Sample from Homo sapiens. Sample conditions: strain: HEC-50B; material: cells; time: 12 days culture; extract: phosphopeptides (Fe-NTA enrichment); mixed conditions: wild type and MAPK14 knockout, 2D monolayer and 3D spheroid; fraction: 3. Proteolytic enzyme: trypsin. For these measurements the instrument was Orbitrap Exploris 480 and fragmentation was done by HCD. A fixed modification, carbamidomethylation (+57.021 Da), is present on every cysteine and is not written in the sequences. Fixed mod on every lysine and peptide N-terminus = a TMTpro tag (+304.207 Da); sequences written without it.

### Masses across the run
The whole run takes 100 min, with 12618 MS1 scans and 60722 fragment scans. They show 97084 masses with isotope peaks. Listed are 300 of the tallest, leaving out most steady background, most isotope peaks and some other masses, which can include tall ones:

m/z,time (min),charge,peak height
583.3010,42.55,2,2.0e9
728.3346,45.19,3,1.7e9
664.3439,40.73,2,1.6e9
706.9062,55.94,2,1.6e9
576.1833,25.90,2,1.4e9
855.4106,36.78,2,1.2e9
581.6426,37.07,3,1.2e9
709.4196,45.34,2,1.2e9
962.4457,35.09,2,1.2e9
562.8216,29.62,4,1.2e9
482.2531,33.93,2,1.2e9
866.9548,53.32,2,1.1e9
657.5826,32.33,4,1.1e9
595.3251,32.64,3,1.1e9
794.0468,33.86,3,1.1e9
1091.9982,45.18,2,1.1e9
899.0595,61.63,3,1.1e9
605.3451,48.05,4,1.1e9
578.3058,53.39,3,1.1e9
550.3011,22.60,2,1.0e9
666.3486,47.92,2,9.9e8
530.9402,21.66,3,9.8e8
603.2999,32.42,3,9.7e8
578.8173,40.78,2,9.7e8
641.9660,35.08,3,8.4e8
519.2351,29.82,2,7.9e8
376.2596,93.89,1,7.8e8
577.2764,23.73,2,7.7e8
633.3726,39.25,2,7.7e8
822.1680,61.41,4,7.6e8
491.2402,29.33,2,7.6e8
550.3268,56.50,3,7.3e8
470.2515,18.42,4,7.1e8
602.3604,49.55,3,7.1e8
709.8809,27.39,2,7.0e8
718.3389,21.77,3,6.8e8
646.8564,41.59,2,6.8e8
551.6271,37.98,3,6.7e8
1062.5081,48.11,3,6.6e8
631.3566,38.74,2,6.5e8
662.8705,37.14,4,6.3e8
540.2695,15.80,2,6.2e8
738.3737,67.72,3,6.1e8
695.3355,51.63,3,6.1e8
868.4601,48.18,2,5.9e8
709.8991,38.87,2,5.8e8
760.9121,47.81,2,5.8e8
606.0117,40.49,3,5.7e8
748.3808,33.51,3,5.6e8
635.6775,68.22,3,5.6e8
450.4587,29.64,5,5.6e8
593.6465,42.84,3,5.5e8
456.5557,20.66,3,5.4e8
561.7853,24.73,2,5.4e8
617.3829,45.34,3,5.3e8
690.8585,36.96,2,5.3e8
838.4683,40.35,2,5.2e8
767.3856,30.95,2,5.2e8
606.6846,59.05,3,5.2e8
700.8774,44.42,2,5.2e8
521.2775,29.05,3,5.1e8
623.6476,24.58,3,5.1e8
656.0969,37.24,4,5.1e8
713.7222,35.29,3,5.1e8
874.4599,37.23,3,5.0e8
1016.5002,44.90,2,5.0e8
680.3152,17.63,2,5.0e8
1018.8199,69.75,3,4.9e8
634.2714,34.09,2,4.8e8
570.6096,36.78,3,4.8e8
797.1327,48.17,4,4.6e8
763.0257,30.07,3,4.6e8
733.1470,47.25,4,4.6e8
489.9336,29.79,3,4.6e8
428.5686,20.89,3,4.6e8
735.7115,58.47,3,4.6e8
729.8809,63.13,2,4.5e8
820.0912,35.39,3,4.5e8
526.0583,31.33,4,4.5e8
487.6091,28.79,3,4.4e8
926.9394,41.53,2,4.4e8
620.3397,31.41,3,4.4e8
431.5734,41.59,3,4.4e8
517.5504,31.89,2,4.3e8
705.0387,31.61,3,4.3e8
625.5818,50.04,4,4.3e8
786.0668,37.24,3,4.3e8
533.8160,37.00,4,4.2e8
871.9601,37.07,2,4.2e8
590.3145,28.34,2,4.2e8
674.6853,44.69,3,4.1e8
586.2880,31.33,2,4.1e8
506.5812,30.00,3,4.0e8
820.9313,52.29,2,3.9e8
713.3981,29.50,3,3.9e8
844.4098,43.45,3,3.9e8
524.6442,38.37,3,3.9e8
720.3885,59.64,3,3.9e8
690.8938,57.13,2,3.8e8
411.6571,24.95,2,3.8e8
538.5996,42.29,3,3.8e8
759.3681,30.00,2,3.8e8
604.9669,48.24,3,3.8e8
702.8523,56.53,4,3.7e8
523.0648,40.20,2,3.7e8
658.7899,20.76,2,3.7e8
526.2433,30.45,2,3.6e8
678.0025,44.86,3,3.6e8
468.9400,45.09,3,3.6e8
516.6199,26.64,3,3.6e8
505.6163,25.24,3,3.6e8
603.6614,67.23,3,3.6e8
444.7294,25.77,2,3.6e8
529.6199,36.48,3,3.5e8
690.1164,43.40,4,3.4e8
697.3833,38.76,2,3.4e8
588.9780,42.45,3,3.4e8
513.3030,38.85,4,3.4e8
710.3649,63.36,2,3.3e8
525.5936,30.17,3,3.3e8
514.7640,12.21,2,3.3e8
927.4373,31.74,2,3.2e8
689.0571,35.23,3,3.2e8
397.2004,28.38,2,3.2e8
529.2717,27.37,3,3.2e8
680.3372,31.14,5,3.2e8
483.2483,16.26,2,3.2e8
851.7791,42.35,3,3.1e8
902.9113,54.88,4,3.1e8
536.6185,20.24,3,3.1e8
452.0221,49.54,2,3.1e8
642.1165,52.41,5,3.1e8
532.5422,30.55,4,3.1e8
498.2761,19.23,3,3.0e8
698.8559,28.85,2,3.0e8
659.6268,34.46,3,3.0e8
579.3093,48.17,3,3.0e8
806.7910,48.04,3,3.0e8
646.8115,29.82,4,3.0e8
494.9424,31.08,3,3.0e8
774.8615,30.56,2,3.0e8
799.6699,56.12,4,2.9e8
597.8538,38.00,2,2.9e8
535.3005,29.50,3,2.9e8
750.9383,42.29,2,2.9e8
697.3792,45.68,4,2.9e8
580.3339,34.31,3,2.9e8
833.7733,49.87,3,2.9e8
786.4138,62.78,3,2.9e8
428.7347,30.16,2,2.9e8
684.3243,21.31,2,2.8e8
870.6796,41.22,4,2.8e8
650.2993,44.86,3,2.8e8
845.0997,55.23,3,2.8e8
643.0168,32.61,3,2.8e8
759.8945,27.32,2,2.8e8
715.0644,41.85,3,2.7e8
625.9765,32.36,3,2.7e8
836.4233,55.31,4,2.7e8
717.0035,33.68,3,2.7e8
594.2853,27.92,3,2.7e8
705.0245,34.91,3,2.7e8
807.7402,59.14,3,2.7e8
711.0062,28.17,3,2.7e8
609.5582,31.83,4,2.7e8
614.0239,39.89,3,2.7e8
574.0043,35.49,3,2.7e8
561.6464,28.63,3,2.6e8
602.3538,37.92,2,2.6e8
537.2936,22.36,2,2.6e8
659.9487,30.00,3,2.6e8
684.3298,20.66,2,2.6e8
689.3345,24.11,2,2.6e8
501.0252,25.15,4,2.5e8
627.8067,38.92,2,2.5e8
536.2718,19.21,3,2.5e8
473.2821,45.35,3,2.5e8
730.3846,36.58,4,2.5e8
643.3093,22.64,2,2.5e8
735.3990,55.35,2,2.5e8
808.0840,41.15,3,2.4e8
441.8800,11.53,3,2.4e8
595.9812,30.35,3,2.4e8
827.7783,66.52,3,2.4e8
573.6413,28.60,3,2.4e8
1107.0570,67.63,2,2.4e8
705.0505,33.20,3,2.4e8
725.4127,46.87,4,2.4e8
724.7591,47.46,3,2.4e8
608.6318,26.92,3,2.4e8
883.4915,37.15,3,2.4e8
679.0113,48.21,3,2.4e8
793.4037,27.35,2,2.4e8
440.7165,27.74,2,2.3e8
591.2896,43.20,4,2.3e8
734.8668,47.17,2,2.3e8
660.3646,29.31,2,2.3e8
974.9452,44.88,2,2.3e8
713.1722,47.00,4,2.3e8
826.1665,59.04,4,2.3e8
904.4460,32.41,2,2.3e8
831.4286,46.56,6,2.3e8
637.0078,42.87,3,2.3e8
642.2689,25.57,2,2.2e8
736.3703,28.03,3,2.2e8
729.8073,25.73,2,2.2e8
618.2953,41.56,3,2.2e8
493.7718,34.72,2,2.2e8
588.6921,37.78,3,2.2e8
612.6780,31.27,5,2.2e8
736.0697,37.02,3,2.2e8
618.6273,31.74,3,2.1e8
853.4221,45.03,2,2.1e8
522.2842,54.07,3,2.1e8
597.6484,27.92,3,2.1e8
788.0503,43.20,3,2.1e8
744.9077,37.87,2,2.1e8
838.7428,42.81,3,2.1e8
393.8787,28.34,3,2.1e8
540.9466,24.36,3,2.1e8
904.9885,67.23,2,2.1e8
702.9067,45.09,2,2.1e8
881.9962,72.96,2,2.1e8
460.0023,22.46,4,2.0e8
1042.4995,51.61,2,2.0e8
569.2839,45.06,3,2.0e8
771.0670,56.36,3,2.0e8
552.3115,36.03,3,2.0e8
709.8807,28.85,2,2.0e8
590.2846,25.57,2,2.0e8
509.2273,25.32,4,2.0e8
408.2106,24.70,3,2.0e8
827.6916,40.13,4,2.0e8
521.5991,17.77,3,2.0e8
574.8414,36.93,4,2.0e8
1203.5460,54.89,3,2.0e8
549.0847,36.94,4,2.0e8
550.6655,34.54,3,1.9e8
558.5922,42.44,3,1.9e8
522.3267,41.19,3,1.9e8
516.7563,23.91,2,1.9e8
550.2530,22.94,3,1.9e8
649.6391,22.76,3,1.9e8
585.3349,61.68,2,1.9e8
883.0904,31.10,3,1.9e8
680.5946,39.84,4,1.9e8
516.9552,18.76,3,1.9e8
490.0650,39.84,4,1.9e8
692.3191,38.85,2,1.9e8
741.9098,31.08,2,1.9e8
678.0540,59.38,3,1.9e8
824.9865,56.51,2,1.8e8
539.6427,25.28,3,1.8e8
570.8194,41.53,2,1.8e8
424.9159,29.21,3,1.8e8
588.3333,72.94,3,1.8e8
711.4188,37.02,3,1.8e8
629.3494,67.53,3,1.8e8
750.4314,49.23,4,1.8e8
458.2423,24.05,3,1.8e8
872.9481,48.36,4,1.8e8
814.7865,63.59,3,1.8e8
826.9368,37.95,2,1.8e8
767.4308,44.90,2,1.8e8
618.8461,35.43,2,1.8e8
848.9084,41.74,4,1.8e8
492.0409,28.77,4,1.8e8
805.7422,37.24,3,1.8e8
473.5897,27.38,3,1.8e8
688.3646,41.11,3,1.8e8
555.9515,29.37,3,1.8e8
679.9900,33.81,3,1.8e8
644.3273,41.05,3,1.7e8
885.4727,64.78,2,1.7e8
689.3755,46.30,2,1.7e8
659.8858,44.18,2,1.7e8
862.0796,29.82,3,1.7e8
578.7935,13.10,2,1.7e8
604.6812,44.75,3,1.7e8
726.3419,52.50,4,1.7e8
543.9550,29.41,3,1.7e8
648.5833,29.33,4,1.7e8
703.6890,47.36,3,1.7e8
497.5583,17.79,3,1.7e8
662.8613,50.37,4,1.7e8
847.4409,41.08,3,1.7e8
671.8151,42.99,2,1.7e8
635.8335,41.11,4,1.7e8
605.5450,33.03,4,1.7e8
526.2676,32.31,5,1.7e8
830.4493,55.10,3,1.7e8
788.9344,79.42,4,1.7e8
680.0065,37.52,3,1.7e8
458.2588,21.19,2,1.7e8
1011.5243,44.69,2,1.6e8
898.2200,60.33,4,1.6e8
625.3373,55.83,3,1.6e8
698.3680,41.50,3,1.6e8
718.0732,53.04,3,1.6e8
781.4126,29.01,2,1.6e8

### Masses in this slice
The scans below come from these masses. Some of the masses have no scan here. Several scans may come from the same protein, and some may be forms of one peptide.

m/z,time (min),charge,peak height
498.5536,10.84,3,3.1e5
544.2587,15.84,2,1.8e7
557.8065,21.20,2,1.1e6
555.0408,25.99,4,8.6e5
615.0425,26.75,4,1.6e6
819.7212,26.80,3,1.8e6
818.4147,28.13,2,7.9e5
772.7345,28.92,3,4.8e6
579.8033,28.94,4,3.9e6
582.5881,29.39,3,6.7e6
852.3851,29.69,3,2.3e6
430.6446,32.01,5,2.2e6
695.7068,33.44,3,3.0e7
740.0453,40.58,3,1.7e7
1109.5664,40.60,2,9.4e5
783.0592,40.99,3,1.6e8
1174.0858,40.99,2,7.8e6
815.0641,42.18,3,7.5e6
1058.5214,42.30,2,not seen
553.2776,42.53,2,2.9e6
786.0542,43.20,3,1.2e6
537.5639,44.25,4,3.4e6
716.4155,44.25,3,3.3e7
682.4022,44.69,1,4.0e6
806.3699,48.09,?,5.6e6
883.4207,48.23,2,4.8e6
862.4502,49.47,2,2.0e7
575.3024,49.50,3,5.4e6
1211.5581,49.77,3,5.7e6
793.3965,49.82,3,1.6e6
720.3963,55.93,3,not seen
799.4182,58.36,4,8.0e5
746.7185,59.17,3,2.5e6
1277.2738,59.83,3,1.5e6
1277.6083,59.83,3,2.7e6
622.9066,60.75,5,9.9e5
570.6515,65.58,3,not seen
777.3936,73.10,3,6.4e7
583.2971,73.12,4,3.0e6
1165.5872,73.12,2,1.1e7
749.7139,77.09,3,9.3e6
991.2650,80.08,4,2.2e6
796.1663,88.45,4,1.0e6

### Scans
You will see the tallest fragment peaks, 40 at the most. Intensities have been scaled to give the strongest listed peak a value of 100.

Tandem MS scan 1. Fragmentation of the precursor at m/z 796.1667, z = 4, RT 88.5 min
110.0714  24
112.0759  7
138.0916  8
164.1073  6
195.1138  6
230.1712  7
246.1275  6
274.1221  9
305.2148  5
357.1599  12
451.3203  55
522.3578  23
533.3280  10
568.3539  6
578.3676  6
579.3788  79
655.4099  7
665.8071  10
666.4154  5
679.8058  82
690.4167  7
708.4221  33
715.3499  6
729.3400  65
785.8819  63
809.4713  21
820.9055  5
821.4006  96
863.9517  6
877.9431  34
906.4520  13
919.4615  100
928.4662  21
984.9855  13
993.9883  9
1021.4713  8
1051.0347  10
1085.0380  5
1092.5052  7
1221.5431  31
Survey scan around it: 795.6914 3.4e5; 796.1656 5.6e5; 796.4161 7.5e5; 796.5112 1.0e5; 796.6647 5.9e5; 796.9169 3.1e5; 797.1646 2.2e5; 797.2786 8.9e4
Possible sequences:
* VEEEDDAEHVLALTMLCLTEGAK	probable
Assigned peaks: {"imm H": 110.07, "internal LC-CO": 246.13, "internal LC": 274.12, "cleaved tag": 305.21, "y1": 451.32, "y2": 522.36, "b2": 533.33, "y3": 579.38, "b9²⁺": 679.81, "y4-H2O": 690.42, "y4": 708.42, "b10²⁺": 729.34, "b11²⁺": 785.88, "y5": 809.47, "b12²⁺": 821.40, "b13²⁺": 877.94, "b14-H2O²⁺": 919.46, "b14²⁺": 928.47, "b15-H2O²⁺": 984.99, "b15²⁺": 993.99, "b6": 1021.47, "b7": 1092.51, "b8": 1221.54}

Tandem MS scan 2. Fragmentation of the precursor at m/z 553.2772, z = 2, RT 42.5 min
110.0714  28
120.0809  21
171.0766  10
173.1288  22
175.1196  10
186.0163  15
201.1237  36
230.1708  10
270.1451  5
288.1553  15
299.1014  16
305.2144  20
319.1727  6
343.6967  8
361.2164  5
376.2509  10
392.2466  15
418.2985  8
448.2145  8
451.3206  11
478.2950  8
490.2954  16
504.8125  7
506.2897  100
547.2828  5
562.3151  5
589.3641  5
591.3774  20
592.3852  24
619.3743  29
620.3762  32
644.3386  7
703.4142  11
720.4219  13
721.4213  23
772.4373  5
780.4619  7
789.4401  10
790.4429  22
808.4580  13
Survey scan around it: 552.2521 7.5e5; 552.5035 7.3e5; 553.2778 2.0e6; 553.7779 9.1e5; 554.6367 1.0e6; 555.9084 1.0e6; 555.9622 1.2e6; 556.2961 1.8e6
Possible sequences:
* SNITSLS(ph)	probable
* SNITS(ph)LS	unlikely
Assigned peaks, assuming the first: {"y1": 186.02, "y2-H3PO4": 201.12, "y3-H3PO4": 288.16, "y2": 299.10, "cleaved tag": 305.21, "b1": 392.25, "a2": 478.30, "b2": 506.29, "a3": 591.38, "b3": 619.37, "b4": 720.42, "b5-H2O": 789.44}

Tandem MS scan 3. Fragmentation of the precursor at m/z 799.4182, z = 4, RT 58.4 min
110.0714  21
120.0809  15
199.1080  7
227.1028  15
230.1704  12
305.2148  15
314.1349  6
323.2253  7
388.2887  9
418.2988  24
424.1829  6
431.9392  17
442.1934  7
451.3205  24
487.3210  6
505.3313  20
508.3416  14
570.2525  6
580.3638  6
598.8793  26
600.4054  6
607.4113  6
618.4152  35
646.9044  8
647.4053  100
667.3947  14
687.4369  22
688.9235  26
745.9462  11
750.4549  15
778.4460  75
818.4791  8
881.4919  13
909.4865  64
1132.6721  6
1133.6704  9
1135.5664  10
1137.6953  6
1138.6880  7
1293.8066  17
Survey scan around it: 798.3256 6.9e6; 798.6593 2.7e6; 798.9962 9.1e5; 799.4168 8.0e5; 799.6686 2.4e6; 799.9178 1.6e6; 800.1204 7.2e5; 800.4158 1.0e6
Possible sequences:
* ISLCMPESQQQNT(ph)PPKSEK	confident
Assigned peaks: {"internal PE-CO": 199.11, "internal PE": 227.10, "cleaved tag": 305.21, "internal PES": 314.13, "b1": 418.30, "y6³⁺": 431.94, "internal PESQ": 442.19, "y1": 451.32, "b2-H2O": 487.32, "b2": 505.33, "internal PESQQ": 570.25, "y2": 580.36, "y5²⁺": 598.88, "b3-H2O": 600.41, "b3": 618.42, "y6²⁺": 647.41, "y3": 667.39, "y7-H3PO4²⁺": 688.92, "y8-H3PO4²⁺": 745.95, "a4": 750.45, "b4": 778.45, "a5": 881.49, "b5": 909.49, "y6": 1293.81}

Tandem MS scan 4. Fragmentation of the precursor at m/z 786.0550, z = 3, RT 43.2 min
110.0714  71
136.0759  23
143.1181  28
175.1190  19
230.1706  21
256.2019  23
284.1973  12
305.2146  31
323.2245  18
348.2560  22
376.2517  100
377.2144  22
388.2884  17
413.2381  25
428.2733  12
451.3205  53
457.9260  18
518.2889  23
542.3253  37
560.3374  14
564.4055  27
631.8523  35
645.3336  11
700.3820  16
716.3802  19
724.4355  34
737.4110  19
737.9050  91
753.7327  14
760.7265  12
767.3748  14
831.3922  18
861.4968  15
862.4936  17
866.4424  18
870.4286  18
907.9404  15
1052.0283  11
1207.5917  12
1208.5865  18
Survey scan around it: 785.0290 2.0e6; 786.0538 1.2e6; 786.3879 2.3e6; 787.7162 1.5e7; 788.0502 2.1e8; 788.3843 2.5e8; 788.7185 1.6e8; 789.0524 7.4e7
Possible sequences:
* APS(ph)PNAQVACDHCLK	confident
Assigned peaks: {"imm H": 110.07, "cleaved tag": 305.21, "a1": 348.26, "b1": 376.25, "y1": 451.32, "b3-H3PO4": 542.33, "y2": 564.41, "y3": 724.44, "y4": 861.50, "y4 iso1": 862.49, "y7": 1207.59}

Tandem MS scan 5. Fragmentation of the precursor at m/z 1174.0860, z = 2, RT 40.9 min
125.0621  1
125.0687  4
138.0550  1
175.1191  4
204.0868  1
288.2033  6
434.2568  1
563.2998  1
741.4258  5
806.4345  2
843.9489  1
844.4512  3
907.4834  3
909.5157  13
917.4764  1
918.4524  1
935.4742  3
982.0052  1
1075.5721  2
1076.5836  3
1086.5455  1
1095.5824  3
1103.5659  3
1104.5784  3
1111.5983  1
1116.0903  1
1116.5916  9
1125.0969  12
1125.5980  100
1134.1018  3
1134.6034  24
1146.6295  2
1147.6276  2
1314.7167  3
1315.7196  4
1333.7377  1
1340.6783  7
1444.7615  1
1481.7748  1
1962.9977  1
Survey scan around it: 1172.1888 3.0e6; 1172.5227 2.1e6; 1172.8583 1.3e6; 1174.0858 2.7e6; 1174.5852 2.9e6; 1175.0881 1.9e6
Possible sequences:
* EESREPAPAS(ph)PAPAGVEIR	confident
Assigned peaks: {"y1": 175.12, "y2": 288.20, "b1": 434.26, "b2": 563.30, "y7": 741.43, "b4": 806.43, "y17-H3PO4²⁺": 843.95, "a5": 907.48, "y9": 909.52, "b5-NH3": 918.45, "b5": 935.47, "a7": 1075.57, "b7-NH3": 1086.55, "b7": 1103.57, "b7 iso1": 1104.58, "parent-H3PO4²⁺": 1125.10, "y12-H3PO4": 1146.63, "y12-H3PO4 iso1": 1147.63, "y14-H3PO4": 1314.72, "y14-H3PO4 iso1": 1315.72, "b10-H3PO4": 1340.68}

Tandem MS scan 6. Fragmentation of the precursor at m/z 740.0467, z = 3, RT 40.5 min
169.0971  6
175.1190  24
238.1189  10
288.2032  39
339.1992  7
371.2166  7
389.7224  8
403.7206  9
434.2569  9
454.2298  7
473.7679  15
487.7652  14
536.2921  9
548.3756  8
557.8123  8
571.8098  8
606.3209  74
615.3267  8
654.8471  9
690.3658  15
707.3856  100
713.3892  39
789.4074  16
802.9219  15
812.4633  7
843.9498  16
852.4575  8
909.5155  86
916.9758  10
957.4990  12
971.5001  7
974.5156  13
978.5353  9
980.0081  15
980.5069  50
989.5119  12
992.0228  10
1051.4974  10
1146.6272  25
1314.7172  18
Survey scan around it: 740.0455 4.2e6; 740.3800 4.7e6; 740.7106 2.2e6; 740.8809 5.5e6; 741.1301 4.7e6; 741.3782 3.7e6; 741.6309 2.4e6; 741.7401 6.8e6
Compared with scan 5, this peptide measures about 129.04 Da lighter. Recurring here: scan 5's b1, y1, y2 and y9. Moved by the same mass: that scan's b7 to 974.52 (b6 here).
Possible sequences:
* ESREPAPAS(ph)PAPAGVEIR	confident
Assigned peaks: {"internal PA": 169.10, "y1": 175.12, "y2": 288.20, "b3²⁺": 339.20, "y7²⁺": 371.22, "b4²⁺": 403.72, "b1": 434.26, "internal PAGVE": 454.23, "b6²⁺": 487.77, "b7²⁺": 536.29, "b8²⁺": 571.81, "b9-H3PO4²⁺": 606.32, "b10-H3PO4²⁺": 654.85, "b11-H3PO4²⁺": 690.37, "parent-H3PO4³⁺": 707.39, "b4-NH3": 789.41, "b14-H3PO4²⁺": 802.92, "y8": 812.46, "y17-H3PO4²⁺": 843.95, "b15-H3PO4²⁺": 852.46, "y9": 909.52, "b16-H3PO4²⁺": 916.98, "b6-NH3": 957.50, "b6": 974.52, "y10-H3PO4": 978.54, "y12-H3PO4": 1146.63, "y14-H3PO4": 1314.72}

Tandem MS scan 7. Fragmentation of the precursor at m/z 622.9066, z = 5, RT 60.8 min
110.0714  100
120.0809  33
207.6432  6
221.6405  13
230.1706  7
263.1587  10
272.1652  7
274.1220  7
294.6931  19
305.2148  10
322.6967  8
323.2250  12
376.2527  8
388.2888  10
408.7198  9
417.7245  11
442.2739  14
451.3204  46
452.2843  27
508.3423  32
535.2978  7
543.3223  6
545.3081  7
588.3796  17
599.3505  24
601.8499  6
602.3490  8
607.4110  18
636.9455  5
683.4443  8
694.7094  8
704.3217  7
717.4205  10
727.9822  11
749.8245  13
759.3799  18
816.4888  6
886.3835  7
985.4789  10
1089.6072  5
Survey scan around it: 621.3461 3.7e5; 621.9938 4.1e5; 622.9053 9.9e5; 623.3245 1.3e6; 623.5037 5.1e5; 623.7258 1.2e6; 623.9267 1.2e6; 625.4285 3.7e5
Possible sequences:
* FFCPEHSECICHICLVEHK	confident
Assigned peaks: {"imm H": 110.07, "imm F": 120.08, "internal CI": 274.12, "y2²⁺": 294.69, "cleaved tag": 305.21, "y1": 451.32, "b1": 452.28, "y6²⁺": 545.31, "y2": 588.38, "b2": 599.35, "y7²⁺": 601.85, "y7²⁺ iso1": 602.35, "b12³⁺": 636.95, "y3": 717.42, "b14³⁺": 727.98, "b9²⁺": 749.82, "b3": 759.38, "y4": 816.49, "b11²⁺": 886.38, "b5": 985.48, "y6": 1089.61}

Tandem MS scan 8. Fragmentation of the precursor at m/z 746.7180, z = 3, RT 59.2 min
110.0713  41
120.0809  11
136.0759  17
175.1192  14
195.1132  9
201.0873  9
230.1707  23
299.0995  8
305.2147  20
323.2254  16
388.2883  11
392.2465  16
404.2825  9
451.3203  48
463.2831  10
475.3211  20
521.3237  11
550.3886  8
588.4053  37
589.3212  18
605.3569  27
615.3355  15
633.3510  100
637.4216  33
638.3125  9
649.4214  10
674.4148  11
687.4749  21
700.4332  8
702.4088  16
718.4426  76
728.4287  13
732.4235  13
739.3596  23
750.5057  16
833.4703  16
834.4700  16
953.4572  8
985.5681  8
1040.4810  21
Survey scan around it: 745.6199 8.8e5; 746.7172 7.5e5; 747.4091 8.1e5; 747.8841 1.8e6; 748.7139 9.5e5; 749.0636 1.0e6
Possible sequences:
* SSS(ph)SLLAS(ph)PGHISVK	unlikely
* SS(ph)SSLLAS(ph)PGHISVK	unlikely
* SSSS(ph)LLAS(ph)PGHISVK	unlikely
* SSS(ph)S(ph)LLASPGHISVK	unlikely
Assigned peaks, assuming the first: {"imm H": 110.07, "cleaved tag": 305.21, "b1": 392.25, "y1": 451.32, "y7²⁺": 521.32, "y2": 550.39, "y3": 637.42, "y4": 750.51}

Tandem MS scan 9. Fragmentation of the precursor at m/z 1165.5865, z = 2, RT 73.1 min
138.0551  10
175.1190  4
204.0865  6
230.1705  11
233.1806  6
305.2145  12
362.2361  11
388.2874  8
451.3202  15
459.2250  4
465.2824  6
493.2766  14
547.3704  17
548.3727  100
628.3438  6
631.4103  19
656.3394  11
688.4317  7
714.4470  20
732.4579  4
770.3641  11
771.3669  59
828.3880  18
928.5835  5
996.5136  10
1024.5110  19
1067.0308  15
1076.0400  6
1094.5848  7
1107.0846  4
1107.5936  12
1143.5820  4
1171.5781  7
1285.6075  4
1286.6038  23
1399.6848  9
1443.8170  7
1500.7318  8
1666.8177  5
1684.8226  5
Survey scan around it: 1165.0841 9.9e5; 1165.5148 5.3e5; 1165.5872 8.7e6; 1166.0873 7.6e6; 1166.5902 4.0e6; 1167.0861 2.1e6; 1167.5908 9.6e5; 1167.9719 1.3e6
Possible sequences:
* GMYDGPVFDLTTT(ph)PK	confident
Assigned peaks: {"cleaved tag": 305.21, "b1": 362.24, "y1": 451.32, "internal PVFD": 459.23, "a2": 465.28, "b2": 493.28, "y2": 548.37, "a3": 628.34, "y3-H3PO4": 631.41, "b3": 656.34, "y4-H3PO4": 732.46, "b4": 771.37, "b5": 828.39, "a7": 996.51, "b7": 1024.51, "a8": 1143.58, "b8": 1171.58, "b9": 1286.60, "b10": 1399.68, "b11": 1500.73, "b13-H3PO4": 1684.82}

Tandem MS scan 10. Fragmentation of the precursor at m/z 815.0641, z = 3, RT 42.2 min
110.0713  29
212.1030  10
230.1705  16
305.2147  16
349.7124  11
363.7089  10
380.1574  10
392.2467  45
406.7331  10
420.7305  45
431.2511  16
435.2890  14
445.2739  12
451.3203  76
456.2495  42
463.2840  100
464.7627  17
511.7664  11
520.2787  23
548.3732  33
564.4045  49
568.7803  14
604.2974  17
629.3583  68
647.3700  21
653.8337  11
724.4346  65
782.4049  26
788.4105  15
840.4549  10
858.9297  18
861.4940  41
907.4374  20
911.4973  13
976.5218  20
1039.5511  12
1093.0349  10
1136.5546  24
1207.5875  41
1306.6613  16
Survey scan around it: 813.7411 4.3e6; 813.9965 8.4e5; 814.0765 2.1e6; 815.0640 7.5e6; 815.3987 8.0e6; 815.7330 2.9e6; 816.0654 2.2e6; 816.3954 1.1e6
Against scan 4, this peptide measures about 87.03 Da heavier. Recurring here: that scan's y1, y2, y3, y4 and y7. Moved by the same mass: that scan's b1 to 463.28 (b2 here).
Possible sequences:
* SAPS(ph)PNAQVACDHCLK	confident
Assigned peaks: {"imm H": 110.07, "internal PN": 212.10, "cleaved tag": 305.21, "b1": 392.25, "y4²⁺": 431.25, "a2": 435.29, "b2-H2O": 445.27, "y1": 451.32, "b2": 463.28, "y2": 564.40, "y6²⁺": 568.78, "y7²⁺": 604.30, "b4-H3PO4": 629.36, "y8²⁺": 653.83, "y3": 724.43, "parent-H3PO4³⁺": 782.40, "b6-H3PO4": 840.45, "y12²⁺": 858.93, "y4": 861.49, "b7-H3PO4": 911.50, "y5": 976.52, "b8-H3PO4": 1039.55, "y6": 1136.55, "y7": 1207.59, "y8": 1306.66}

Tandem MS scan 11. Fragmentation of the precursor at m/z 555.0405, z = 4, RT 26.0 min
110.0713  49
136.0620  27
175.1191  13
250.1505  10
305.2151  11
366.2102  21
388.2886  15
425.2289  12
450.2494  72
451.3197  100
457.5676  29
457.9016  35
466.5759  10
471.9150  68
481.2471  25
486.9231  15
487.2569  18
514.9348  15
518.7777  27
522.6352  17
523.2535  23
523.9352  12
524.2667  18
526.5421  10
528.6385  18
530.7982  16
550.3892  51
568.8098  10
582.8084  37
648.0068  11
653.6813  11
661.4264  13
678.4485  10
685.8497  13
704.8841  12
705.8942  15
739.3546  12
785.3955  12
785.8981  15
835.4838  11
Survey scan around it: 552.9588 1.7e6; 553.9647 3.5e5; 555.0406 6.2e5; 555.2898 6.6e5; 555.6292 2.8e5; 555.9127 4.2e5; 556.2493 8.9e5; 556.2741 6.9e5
Possible sequences:
* ERPPDHQHS(ph)AQVK	confident
Assigned peaks: {"imm H": 110.07, "cleaved tag": 305.22, "b5²⁺": 450.25, "y1": 451.32, "b6²⁺": 518.78, "y2": 550.39, "b7²⁺": 582.81, "y3-NH3": 661.43, "y3": 678.45, "b9-H3PO4²⁺": 685.85, "b11-H3PO4²⁺": 785.40, "b11-H3PO4²⁺ iso1": 785.90}

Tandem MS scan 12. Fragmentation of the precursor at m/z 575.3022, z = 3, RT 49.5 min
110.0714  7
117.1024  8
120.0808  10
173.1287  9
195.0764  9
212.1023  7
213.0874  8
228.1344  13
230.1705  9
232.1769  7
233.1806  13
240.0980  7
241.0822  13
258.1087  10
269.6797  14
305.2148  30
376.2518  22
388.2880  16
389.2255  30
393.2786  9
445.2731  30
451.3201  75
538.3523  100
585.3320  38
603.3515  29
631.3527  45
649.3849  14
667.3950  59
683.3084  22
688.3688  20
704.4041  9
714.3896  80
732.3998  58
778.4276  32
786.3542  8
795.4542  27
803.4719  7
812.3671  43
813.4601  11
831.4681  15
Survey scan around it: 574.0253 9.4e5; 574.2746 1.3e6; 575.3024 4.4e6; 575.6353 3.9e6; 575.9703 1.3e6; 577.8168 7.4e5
Possible sequences:
* AS(ph)WTVQESK	confident
Assigned peaks: {"internal VQ": 228.13, "internal QE-H2O": 240.10, "internal QE": 258.11, "y2²⁺": 269.68, "cleaved tag": 305.21, "b1": 376.25, "y4-H2O²⁺": 389.23, "b2-H3PO4": 445.27, "y1": 451.32, "y2": 538.35, "b3-H3PO4": 631.35, "y3-H2O": 649.38, "y3": 667.40, "b4-H3PO4": 732.40, "y4-NH3": 778.43, "y4": 795.45, "b4-H2O": 812.37, "b5-H3PO4": 831.47}

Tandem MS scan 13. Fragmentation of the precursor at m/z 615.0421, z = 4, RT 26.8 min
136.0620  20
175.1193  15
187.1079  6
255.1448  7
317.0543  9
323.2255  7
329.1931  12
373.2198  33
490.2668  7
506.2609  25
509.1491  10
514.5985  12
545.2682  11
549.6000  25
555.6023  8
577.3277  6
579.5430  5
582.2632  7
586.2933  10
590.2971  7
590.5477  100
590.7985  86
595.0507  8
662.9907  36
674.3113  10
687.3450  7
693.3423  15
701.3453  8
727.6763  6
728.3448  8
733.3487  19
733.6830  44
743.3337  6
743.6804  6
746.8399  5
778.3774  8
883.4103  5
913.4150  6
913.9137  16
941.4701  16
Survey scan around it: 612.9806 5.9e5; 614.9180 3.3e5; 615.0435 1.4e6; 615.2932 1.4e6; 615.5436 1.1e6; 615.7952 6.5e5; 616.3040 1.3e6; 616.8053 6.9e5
Possible sequences:
* SGQGS(ph)DRGSGSRPGIEGDTPR	likely
* S(ph)GQGSDRGSGSRPGIEGDTPR	unlikely
Assigned peaks, assuming the first: {"y1": 175.12, "y2-NH3": 255.14, "y3": 373.22, "y15³⁺": 514.60, "y5": 545.27, "b3": 577.33, "parent-H3PO4⁴⁺": 590.55, "parent-H3PO4⁴⁺ iso1": 590.80, "y6": 674.31, "y14²⁺": 693.34, "y9": 941.47}

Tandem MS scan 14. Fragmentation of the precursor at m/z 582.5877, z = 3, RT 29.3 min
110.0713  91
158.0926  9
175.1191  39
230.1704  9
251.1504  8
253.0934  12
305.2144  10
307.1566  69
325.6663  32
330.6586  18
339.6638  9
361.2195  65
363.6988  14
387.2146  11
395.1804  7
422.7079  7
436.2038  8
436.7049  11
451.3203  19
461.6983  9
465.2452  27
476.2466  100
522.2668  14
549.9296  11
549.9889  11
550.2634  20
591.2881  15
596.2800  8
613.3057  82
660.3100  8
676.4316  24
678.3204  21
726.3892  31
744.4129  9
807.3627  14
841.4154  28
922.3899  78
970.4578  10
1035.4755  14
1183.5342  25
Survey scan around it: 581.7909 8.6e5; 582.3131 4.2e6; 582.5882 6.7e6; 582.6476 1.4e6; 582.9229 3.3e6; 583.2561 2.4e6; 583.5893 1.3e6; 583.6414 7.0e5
Possible sequences:
* CGS(ph)SEDLHDSVR	possible
* CGSS(ph)EDLHDSVR	possible
Assigned peaks, assuming the first: {"imm H": 110.07, "y1-NH3": 158.09, "y1": 175.12, "internal LH": 251.15, "internal HD": 253.09, "cleaved tag": 305.21, "y5²⁺": 307.16, "y3": 361.22, "y6²⁺": 363.70, "b1": 465.25, "y4": 476.25, "b2": 522.27, "parent-H3PO4³⁺": 549.93, "parent-H3PO4³⁺ iso1": 550.26, "b3-H3PO4": 591.29, "y5-NH3": 596.28, "y5": 613.31, "b4-H3PO4": 678.32, "y6": 726.39, "b5-H3PO4": 807.36, "y7": 841.42, "b6-H3PO4": 922.39, "y8": 970.46, "b7-H3PO4": 1035.48, "y11-H3PO4": 1183.53}

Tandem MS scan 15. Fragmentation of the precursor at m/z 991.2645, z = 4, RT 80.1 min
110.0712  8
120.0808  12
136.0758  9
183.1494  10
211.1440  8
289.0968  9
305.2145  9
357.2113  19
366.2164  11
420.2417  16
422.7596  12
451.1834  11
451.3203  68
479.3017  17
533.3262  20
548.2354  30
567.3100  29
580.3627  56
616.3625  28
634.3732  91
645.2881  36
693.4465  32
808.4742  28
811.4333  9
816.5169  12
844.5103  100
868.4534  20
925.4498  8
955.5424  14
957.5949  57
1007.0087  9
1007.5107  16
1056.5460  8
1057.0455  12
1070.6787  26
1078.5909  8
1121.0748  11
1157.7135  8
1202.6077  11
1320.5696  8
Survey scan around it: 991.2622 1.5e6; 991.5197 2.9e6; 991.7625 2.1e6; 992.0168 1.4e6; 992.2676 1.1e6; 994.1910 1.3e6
Possible sequences:
* DLTPLILSNCQYQVEEGRETVQEFDLEK	confident
Assigned peaks: {"imm F": 120.08, "imm Y": 136.08, "internal PL-CO": 183.15, "internal PL": 211.14, "internal CQ": 289.10, "cleaved tag": 305.21, "b1": 420.24, "y1": 451.32, "b2": 533.33, "y2": 580.36, "b3-H2O": 616.36, "b3": 634.37, "y3": 693.45, "y4": 808.47, "a5": 816.52, "b5": 844.51, "y5": 955.54, "b6": 957.59, "y14²⁺": 1007.01, "y14²⁺ iso1": 1007.51, "y15²⁺": 1056.55, "y15²⁺ iso1": 1057.05, "b7": 1070.68, "b8": 1157.71, "b18-NH3²⁺": 1202.61}

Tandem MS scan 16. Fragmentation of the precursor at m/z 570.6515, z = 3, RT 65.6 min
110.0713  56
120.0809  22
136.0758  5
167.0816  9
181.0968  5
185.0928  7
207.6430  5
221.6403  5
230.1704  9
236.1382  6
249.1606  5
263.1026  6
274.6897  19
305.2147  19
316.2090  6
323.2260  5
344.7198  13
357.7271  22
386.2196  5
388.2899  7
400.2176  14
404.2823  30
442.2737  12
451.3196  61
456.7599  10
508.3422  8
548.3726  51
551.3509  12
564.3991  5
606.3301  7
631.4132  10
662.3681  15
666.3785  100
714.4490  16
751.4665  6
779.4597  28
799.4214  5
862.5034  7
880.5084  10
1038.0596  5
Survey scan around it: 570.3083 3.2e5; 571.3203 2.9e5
Against scan 9, the neutral mass is about 620.23 Da lighter. The peaks in common include that scan's y1 and y2. Moved by the same mass: scan 9's b7 to 404.28 (b1 here), b8 to 551.35 (b2 here), b9 to 666.38 (b3 here), b10 to 779.46 (b4 here), b11 to 880.51 (b5 here).
Possible sequences:
* VFDLTTT(ph)PK	confident
Assigned peaks: {"imm F": 120.08, "internal FD": 263.10, "y2²⁺": 274.69, "cleaved tag": 305.21, "y3-H3PO4²⁺": 316.21, "b1": 404.28, "y1": 451.32, "y2": 548.37, "b2": 551.35, "y3-H3PO4": 631.41, "b3": 666.38, "a4": 751.47, "b4": 779.46, "b5-H2O": 862.50, "b5": 880.51}

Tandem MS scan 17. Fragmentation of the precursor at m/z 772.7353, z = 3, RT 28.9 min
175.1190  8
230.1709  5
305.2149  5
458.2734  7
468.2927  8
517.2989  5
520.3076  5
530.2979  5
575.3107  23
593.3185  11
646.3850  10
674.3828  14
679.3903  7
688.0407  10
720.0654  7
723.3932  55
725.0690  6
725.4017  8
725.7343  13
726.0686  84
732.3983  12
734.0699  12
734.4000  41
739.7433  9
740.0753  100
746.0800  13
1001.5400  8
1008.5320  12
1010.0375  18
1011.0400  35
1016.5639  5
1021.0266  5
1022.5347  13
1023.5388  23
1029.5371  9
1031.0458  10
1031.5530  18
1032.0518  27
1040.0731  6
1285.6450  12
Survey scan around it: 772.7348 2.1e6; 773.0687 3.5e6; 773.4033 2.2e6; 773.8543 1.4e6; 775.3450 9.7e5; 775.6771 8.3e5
Possible sequences:
* GGTPAGSARGS(ph)PTRPNPPVR	probable
Assigned peaks: {"y1": 175.12, "cleaved tag": 305.21, "y4": 468.29, "y9²⁺": 517.30, "b3": 520.31, "b9²⁺": 530.30, "b11-H3PO4²⁺": 593.32, "y6": 679.39, "parent-H3PO4³⁺": 740.08, "y9-NH3": 1016.56}

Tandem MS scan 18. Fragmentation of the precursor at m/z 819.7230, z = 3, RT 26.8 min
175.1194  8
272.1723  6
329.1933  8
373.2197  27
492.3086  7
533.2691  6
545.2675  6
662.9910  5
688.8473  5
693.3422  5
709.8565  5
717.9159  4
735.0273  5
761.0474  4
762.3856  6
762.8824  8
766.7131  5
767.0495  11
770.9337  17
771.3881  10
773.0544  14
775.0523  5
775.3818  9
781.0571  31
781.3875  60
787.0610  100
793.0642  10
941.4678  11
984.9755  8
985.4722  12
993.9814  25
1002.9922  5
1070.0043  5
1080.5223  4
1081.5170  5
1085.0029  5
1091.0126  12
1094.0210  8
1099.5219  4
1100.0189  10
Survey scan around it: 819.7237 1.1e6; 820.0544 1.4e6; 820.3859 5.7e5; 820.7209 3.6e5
Possible sequences:
* S(ph)GQGSDRGSGSRPGIEGDTPR	possible
* SGQGS(ph)DRGSGSRPGIEGDTPR	unlikely
Assigned peaks, assuming the first: {"y1": 175.12, "y2": 272.17, "y3": 373.22, "y5": 545.27, "y14²⁺": 693.34, "b12-H3PO4²⁺": 709.86, "y15-H2O²⁺": 762.39, "y15-NH3²⁺": 762.88, "y15²⁺": 771.39, "parent-H3PO4³⁺": 787.06, "y9": 941.47, "b18-H3PO4²⁺": 993.98}

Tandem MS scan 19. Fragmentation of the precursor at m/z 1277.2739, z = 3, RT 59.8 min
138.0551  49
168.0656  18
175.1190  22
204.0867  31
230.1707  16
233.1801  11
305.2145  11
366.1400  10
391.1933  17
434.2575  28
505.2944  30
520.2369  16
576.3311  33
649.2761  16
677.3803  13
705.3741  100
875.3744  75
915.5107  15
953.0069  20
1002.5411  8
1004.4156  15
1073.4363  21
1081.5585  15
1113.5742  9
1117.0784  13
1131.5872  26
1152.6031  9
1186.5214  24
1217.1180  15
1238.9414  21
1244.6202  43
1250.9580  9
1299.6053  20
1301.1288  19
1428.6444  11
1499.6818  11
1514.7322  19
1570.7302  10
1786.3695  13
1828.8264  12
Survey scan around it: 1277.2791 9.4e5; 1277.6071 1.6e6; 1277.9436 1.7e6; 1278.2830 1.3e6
Possible sequences:
* EAAEPLSEPKEDQEAAELLS(ph)EPEEESER	confident
Assigned peaks: {"y1": 175.12, "cleaved tag": 305.21, "y3": 391.19, "b1": 434.26, "b2": 505.29, "y4": 520.24, "b3": 576.33, "y5": 649.28, "a4": 677.38, "b4": 705.37, "y7": 875.37, "b6": 915.51, "b12²⁺": 953.01, "b7": 1002.54, "y8": 1004.42, "y9-H3PO4": 1073.44, "b14²⁺": 1081.56, "b8-H2O": 1113.57, "b15²⁺": 1117.08, "b8": 1131.59, "b16²⁺": 1152.60, "y10-H3PO4": 1186.52, "b17²⁺": 1217.12, "parent-H3PO4³⁺": 1244.62, "y11-H3PO4": 1299.61, "y20-H3PO4²⁺": 1301.13, "y12-H3PO4": 1428.64, "y13-H3PO4": 1499.68, "y14-H3PO4": 1570.73}

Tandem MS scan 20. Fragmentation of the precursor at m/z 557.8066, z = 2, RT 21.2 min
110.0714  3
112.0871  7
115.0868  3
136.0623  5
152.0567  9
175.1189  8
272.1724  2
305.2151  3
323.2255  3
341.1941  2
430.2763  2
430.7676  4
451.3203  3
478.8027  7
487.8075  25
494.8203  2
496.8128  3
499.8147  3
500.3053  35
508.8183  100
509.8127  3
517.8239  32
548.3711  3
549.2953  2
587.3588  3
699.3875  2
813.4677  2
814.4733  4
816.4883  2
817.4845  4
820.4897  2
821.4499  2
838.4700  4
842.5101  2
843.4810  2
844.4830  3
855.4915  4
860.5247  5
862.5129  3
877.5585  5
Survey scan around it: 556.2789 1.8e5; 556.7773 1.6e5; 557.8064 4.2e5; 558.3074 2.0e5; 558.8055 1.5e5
Possible sequences: unknown

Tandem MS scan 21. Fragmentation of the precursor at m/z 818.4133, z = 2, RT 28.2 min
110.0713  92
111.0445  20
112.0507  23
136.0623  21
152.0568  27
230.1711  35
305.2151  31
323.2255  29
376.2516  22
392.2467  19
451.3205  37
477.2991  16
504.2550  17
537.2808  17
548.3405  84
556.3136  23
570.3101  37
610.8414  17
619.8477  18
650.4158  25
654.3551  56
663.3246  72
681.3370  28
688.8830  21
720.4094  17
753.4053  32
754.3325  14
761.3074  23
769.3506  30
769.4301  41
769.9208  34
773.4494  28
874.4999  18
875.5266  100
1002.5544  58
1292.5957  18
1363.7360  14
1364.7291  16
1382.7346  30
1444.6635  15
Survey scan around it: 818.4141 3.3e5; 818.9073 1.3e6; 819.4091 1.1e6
Possible sequences:
* SSS(ph)DPQAQK	unlikely
* SS(ph)SDPQAQK	unlikely
Assigned peaks, assuming the first: {"cleaved tag": 305.22, "b1": 392.25, "y1": 451.32, "y3": 650.42, "b4-H3PO4": 663.32, "b4": 761.31, "parent-H3PO4²⁺": 769.43, "y5": 875.53}

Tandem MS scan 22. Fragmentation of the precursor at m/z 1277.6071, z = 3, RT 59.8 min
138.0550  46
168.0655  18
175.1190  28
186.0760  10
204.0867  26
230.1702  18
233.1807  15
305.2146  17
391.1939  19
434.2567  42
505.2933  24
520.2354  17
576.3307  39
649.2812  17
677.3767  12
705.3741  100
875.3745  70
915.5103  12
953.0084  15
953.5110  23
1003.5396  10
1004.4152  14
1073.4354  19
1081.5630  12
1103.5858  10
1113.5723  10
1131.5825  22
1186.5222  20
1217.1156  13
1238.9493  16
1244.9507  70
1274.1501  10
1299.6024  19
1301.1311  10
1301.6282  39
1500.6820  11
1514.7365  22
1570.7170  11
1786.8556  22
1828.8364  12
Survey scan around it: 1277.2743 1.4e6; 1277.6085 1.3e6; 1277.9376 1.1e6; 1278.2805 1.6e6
Possible sequences:
* EAAEPLSEPKEDQEAAELLS(ph)EPEEESER via the M+1 peak	confident
Assigned peaks: {"y1": 175.12, "cleaved tag": 305.21, "y3": 391.19, "b1": 434.26, "b2": 505.29, "y4": 520.24, "b3": 576.33, "y5": 649.28, "a4": 677.38, "b4": 705.37, "y7": 875.37, "b6": 915.51, "b12²⁺": 953.01, "b12²⁺ iso1": 953.51, "y8": 1004.42, "y9-H3PO4": 1073.44, "b14²⁺": 1081.56, "a8": 1103.59, "b8-H2O": 1113.57, "b8": 1131.58, "y10-H3PO4": 1186.52, "b17²⁺": 1217.12, "y11-H3PO4": 1299.60, "y20-H3PO4²⁺": 1301.13, "y20-H3PO4²⁺ iso1": 1301.63, "y14-H3PO4": 1570.72}

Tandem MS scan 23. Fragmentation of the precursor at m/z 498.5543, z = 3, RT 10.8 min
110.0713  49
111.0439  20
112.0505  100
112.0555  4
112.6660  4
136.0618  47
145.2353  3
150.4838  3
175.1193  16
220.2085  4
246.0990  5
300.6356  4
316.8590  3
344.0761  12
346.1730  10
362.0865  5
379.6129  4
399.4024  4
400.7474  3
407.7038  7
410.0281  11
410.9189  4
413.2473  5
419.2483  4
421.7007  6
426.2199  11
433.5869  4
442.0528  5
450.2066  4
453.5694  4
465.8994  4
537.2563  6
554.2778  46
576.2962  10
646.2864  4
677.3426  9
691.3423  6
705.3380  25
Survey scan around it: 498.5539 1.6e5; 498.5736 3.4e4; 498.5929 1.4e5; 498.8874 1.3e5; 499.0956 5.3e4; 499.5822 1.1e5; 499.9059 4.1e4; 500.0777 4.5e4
Possible sequences:
* DSS(ph)EHGAGGHR	possible
* DS(ph)SEHGAGGHR	possible
Assigned peaks, assuming the first: {"imm H": 110.07, "y1": 175.12, "y7²⁺": 346.17, "b5-H3PO4²⁺": 421.70, "y4": 426.22, "b6-H3PO4²⁺": 450.21, "parent-H3PO4³⁺": 465.90, "y6-NH3": 537.26, "y6": 554.28, "b3-H3PO4": 576.30, "a3": 646.29, "y7": 691.34, "b4-H3PO4": 705.34}

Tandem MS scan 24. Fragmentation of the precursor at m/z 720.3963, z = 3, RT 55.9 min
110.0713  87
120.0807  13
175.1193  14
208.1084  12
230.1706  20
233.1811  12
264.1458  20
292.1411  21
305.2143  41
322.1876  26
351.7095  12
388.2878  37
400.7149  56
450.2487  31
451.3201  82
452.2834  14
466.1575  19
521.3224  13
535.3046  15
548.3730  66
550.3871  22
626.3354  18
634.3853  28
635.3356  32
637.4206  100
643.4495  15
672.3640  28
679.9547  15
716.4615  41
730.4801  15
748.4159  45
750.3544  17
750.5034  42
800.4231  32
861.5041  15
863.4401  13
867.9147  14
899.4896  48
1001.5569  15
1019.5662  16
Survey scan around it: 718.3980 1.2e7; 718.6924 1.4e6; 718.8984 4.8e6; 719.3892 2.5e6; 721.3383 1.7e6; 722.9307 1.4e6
Possible sequences:
* SSSS(ph)LLASPGHISVK via the M+1 peak	unlikely
* SSS(ph)SLLASPGHISVK via the M+1 peak	unlikely
* SS(ph)SSLLASPGHISVK via the M+1 peak	unlikely
* S(ph)SSSLLASPGHISVK via the M+1 peak	unlikely
Assigned peaks, assuming the first: {"imm H": 110.07, "internal PGH": 292.14, "cleaved tag": 305.21, "y1": 451.32, "y7²⁺": 521.32, "y2": 550.39, "b4-H3PO4": 635.34, "y3": 637.42, "b5-H3PO4": 748.42, "y4": 750.50, "b6-H3PO4": 861.50, "b8-H3PO4": 1019.57}

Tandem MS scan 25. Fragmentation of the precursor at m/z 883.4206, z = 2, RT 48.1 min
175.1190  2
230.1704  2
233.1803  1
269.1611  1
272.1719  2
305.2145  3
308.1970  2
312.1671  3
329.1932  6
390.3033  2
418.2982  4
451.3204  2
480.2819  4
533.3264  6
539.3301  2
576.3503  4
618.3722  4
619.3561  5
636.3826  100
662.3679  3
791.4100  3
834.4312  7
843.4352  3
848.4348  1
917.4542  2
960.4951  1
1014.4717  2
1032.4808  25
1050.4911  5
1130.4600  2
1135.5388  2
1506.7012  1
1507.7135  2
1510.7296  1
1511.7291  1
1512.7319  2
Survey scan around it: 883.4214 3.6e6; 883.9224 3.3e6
Possible sequences:
* LDEDGS(ph)EPLPGPR	confident
Assigned peaks: {"y1": 175.12, "y2": 272.17, "cleaved tag": 305.21, "internal PLP": 308.20, "y3-NH3": 312.17, "y3": 329.19, "a1": 390.30, "b1": 418.30, "b2": 533.33, "y5": 539.33, "y6-NH3": 619.36, "y6": 636.38, "b3": 662.37, "b7-H3PO4": 1032.48, "b7": 1130.46, "y11-H3PO4": 1135.54}

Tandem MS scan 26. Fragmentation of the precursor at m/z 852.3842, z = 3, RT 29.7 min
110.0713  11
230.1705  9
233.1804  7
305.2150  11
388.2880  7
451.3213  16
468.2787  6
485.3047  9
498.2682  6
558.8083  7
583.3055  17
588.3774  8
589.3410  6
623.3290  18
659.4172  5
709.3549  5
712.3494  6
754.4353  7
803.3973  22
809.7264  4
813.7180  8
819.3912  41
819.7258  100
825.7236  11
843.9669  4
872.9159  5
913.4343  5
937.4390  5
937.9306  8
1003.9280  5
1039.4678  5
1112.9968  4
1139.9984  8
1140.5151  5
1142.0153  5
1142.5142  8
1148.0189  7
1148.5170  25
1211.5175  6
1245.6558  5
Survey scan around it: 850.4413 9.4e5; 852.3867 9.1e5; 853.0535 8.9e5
Possible sequences:
* YDEGSGGS(ph)GDEGRDEAHK via the M+1 peak	likely
* YDEGS(ph)GGSGDEGRDEAHK via the M+1 peak	unlikely
Assigned peaks, assuming the first: {"imm H": 110.07, "cleaved tag": 305.22, "y1": 451.32, "b1": 468.28, "y7²⁺": 558.81, "b2": 583.31, "y2": 588.38, "y8²⁺": 623.33, "y3": 659.42, "y10²⁺": 709.35, "b3": 712.35, "parent-H3PO4³⁺": 819.39, "parent-H3PO4³⁺ iso1": 819.73, "y15-H3PO4²⁺": 872.92, "y16-H3PO4²⁺": 937.44, "b8-H3PO4": 1039.47, "b10-H3PO4": 1211.52, "y8": 1245.66}

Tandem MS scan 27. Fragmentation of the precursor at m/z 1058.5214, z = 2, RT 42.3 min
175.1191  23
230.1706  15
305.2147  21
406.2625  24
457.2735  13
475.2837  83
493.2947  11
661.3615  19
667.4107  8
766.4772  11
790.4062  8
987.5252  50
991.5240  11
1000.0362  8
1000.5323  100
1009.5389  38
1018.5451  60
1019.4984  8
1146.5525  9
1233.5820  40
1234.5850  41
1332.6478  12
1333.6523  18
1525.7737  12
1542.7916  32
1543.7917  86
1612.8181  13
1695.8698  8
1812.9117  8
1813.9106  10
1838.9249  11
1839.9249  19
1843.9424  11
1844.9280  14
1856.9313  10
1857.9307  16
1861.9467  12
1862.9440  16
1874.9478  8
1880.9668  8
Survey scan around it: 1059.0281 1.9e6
Possible sequences:
* TS(ph)PLVSQNNEQGSTLR via the M+1 peak	probable
Assigned peaks: {"y1": 175.12, "cleaved tag": 305.21, "b1": 406.26, "b2-H3PO4": 475.28, "y6": 661.36, "y7": 790.41, "y10": 1146.55, "y11": 1233.58, "y11 iso1": 1234.59, "y12": 1332.65, "y12 iso1": 1333.65, "y14-NH3": 1525.77, "y14": 1542.79, "y14 iso1": 1543.79}

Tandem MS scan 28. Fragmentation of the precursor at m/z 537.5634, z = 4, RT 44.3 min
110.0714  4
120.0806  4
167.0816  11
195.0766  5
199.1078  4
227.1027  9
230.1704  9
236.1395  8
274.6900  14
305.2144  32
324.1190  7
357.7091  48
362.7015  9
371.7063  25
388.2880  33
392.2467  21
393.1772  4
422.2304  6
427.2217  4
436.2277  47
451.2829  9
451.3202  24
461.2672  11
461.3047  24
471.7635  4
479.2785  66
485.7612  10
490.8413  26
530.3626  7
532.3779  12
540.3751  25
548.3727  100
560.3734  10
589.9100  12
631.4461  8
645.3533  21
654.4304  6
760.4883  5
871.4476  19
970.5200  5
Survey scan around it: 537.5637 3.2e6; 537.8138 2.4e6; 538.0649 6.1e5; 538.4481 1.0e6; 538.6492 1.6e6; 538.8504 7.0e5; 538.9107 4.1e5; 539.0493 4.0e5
Possible sequences:
* SSPS(ph)PEVVKPK	confident
Assigned peaks: {"internal PE-CO": 199.11, "internal PE": 227.10, "y2²⁺": 274.69, "cleaved tag": 305.21, "b1": 392.25, "a2": 451.28, "y1": 451.32, "b2-H2O": 461.27, "b2": 479.28, "y3²⁺": 490.84, "y2-H2O": 530.36, "internal VK": 532.38, "y4²⁺": 540.38, "y2": 548.37, "y5²⁺": 589.91, "internal VVK": 631.45, "b4-H3PO4": 645.35, "y6²⁺": 654.43, "internal EVVK": 760.49, "b6-H3PO4": 871.45, "b7-H3PO4": 970.52}

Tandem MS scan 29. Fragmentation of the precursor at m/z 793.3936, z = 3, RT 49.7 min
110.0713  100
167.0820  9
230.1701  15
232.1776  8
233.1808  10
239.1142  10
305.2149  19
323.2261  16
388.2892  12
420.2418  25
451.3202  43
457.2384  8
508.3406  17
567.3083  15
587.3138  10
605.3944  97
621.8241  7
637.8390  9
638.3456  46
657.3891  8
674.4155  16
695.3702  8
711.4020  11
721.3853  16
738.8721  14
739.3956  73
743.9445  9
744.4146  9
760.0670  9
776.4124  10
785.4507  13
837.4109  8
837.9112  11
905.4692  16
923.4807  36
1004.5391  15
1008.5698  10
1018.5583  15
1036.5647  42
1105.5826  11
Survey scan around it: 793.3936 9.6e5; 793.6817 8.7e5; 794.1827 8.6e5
Possible sequences:
* DFATPSLHTSDQS(ph)PGK via the M+2 peak	probable
Assigned peaks: {"imm H": 110.07, "internal HT": 239.11, "cleaved tag": 305.21, "b1": 420.24, "y1": 451.32, "y2": 508.34, "b2": 567.31, "b8²⁺": 587.31, "y3": 605.39, "y9-H3PO4²⁺": 621.82, "b9²⁺": 637.84, "b3": 638.35, "y4-H3PO4": 674.42, "a4": 711.40, "b4-H2O": 721.39, "b11²⁺": 738.87, "b4": 739.40, "parent-H3PO4³⁺": 760.07, "b13-H3PO4²⁺": 837.41, "b13-H3PO4²⁺ iso1": 837.91, "b6-H2O": 905.47, "b6": 923.48, "y7-H3PO4": 1004.54, "a7": 1008.57, "b7-H2O": 1018.56, "b7": 1036.56, "y8-H3PO4": 1105.58}

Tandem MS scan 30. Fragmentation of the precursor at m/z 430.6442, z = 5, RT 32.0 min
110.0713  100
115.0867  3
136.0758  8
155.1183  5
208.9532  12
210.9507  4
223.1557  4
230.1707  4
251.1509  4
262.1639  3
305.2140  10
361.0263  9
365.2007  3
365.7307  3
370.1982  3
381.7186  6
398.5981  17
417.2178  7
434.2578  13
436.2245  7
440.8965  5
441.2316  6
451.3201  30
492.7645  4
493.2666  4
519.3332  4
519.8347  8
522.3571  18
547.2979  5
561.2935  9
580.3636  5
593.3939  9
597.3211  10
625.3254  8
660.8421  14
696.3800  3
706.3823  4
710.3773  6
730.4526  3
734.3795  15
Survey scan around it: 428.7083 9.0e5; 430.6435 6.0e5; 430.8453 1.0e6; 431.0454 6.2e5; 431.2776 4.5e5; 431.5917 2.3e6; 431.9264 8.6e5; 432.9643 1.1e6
Possible sequences:
* EYHHLHQAVHAAK	confident
Assigned peaks: {"imm H": 110.07, "imm Y": 136.08, "internal HL-CO": 223.16, "internal HL": 251.15, "cleaved tag": 305.21, "y4²⁺": 365.73, "b7³⁺": 417.22, "b1": 434.26, "b4²⁺": 436.22, "b8³⁺": 440.90, "b8³⁺ iso1": 441.23, "y1": 451.32, "b5²⁺": 492.76, "b5²⁺ iso1": 493.27, "y2": 522.36, "b6²⁺": 561.29, "y3": 593.39, "b2": 597.32, "b7²⁺": 625.33, "b8²⁺": 660.84, "a3": 706.38, "b9²⁺": 710.38, "y4": 730.45, "b3": 734.38}

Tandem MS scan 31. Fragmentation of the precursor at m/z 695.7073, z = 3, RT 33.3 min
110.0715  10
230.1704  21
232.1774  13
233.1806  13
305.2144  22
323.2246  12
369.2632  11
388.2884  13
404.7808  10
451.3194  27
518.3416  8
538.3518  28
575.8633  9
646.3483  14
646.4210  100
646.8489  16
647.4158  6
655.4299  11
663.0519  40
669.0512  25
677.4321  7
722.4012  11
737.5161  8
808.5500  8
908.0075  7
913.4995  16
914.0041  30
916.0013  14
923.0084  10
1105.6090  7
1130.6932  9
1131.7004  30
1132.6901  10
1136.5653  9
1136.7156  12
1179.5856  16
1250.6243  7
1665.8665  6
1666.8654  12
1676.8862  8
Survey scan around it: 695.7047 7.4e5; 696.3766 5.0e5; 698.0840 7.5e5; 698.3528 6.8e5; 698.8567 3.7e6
Possible sequences:
* KAPSASDS(ph)DSK	probable
* KAPSAS(ph)DSDSK	unlikely
Assigned peaks, assuming the first: {"cleaved tag": 305.21, "b1²⁺": 369.26, "b2²⁺": 404.78, "y1": 451.32, "y2": 538.35, "b6²⁺": 575.86, "parent-H3PO4³⁺": 663.05, "y4-H3PO4": 722.40, "b1": 737.52, "b2": 808.55, "b6-H2O": 1132.69, "y9-H3PO4": 1179.59, "y10-H3PO4": 1250.62}

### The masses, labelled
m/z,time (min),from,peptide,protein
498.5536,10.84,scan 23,DSS(ph)EHGAGGHR (site uncertain),DVL2
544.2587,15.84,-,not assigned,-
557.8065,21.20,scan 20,not assigned,-
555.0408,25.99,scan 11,ERPPDHQHS(ph)AQVK,ESYT2
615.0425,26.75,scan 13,SGQGS(ph)DRGSGSRPGIEGDTPR (site uncertain),DPYSL3
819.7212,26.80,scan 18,S(ph)GQGSDRGSGSRPGIEGDTPR (site uncertain),DPYSL3
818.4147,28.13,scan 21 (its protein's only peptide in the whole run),SSS(ph)DPQAQK (only a guess),"HSPA14, if the peptide is right (rests on one peptide)"
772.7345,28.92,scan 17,GGTPAGSARGS(ph)PTRPNPPVR,DPYSL3 (or a close relative)
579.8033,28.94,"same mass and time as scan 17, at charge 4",GGTPAGSARGS(ph)PTRPNPPVR,DPYSL3 (or a close relative)
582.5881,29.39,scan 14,CGS(ph)SEDLHDSVR (site uncertain),HDGFL2
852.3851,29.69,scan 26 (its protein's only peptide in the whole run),YDEGSGGS(ph)GDEGRDEAHK via the M+1 peak (site uncertain),RECQL5 (rests on one peptide)
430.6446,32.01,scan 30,EYHHLHQAVHAAK,RNF213
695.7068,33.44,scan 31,KAPSASDS(ph)DSK (site uncertain),HDGFL2
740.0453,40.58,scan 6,ESREPAPAS(ph)PAPAGVEIR,DPYSL3
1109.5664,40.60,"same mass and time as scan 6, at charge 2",ESREPAPAS(ph)PAPAGVEIR,DPYSL3
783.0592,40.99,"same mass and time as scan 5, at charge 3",EESREPAPAS(ph)PAPAGVEIR,DPYSL3
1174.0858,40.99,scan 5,EESREPAPAS(ph)PAPAGVEIR,DPYSL3
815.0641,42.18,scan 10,SAPS(ph)PNAQVACDHCLK,TRIM25
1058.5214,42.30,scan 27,TS(ph)PLVSQNNEQGSTLR via the M+1 peak,JMJD1C
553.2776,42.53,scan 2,SNITSLS(ph) (site uncertain),DPYSL3 (or a close relative)
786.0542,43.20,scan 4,APS(ph)PNAQVACDHCLK,TRIM25
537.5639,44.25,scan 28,SSPS(ph)PEVVKPK,JMJD1C
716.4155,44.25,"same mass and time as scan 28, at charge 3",SSPS(ph)PEVVKPK,JMJD1C
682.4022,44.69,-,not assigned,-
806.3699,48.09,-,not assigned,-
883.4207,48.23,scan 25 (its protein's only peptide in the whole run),LDEDGS(ph)EPLPGPR,RECQL5 (rests on one peptide)
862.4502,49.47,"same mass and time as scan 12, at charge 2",AS(ph)WTVQESK,RNF213
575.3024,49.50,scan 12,AS(ph)WTVQESK,RNF213
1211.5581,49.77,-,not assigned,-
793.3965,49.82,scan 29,DFATPSLHTSDQS(ph)PGK via the M+2 peak,RNF213
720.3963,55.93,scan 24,SSSS(ph)LLASPGHISVK via the M+1 peak (site uncertain),ESYT2
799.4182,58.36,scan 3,ISLCMPESQQQNT(ph)PPKSEK,JMJD1C
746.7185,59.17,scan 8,SSS(ph)SLLAS(ph)PGHISVK (only a guess),"ESYT2, if the peptide is right"
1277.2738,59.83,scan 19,EAAEPLSEPKEDQEAAELLS(ph)EPEEESER,RNF213
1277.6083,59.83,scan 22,EAAEPLSEPKEDQEAAELLS(ph)EPEEESER via the M+1 peak,RNF213
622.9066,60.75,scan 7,FFCPEHSECICHICLVEHK,TRIM25
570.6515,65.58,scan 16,VFDLTTT(ph)PK,DPYSL3 (or a close relative)
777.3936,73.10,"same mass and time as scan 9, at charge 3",GMYDGPVFDLTTT(ph)PK,DPYSL3 (or a close relative)
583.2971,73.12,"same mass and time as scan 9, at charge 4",GMYDGPVFDLTTT(ph)PK,DPYSL3 (or a close relative)
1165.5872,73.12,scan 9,GMYDGPVFDLTTT(ph)PK,DPYSL3 (or a close relative)
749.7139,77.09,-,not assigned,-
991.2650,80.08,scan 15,DLTPLILSNCQYQVEEGRETVQEFDLEK,RNF213
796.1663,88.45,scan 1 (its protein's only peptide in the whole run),VEEEDDAEHVLALTMLCLTEGAK,NPM3 (rests on one peptide)

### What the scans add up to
- Scans 2, 5, 6, 9, 13, 16, 17 and 18: 7 peptides of Isoform LCRMP-4 of Dihydropyrimidinase-related protein 3 (DPYSL3, Q14195-2). These scans cover residues 67-87, 93-111, 611-645 and 678-684 of its 684 residues. 4 of the peptides could also come from a close relative.
- Scans 3, 27 and 28: 3 peptides of Probable JmjC domain-containing histone demethylation protein 2C (JMJD1C, Q15652). These scans cover residues 638-648, 1966-1984 and 2052-2067 of its 2540 residues.
- Scans 4, 7 and 10: 3 peptides of E3 ubiquitin/ISG15 ligase TRIM25 (TRIM25, Q14258). These scans cover residues 97-112 and 166-184 of its 630 residues.
- Scans 11 and 24: 2 peptides of Extended synaptotagmin-2 (ESYT2, A0FGR8). These scans cover residues 661-673 and 736-750 of its 921 residues. Scan 8 may belong here too.
- Scans 12, 15, 19, 22, 29 and 30: 5 peptides of E3 ubiquitin-protein ligase RNF213 (RNF213, Q63HN8). These scans cover residues 81-89, 1239-1266, 1345-1357, 2261-2276 and 4928-4955 of its 5207 residues.
- Scans 14 and 31: 2 peptides of Hepatoma-derived growth factor-related protein 2 (HDGFL2, Q7Z4V5). These scans cover residues 227-237 and 631-642 of its 671 residues.
- Scans 25 and 26: 2 peptides of ATP-dependent DNA helicase Q5 (RECQL5, O94762). These scans cover residues 484-501 and 701-713 of its 991 residues.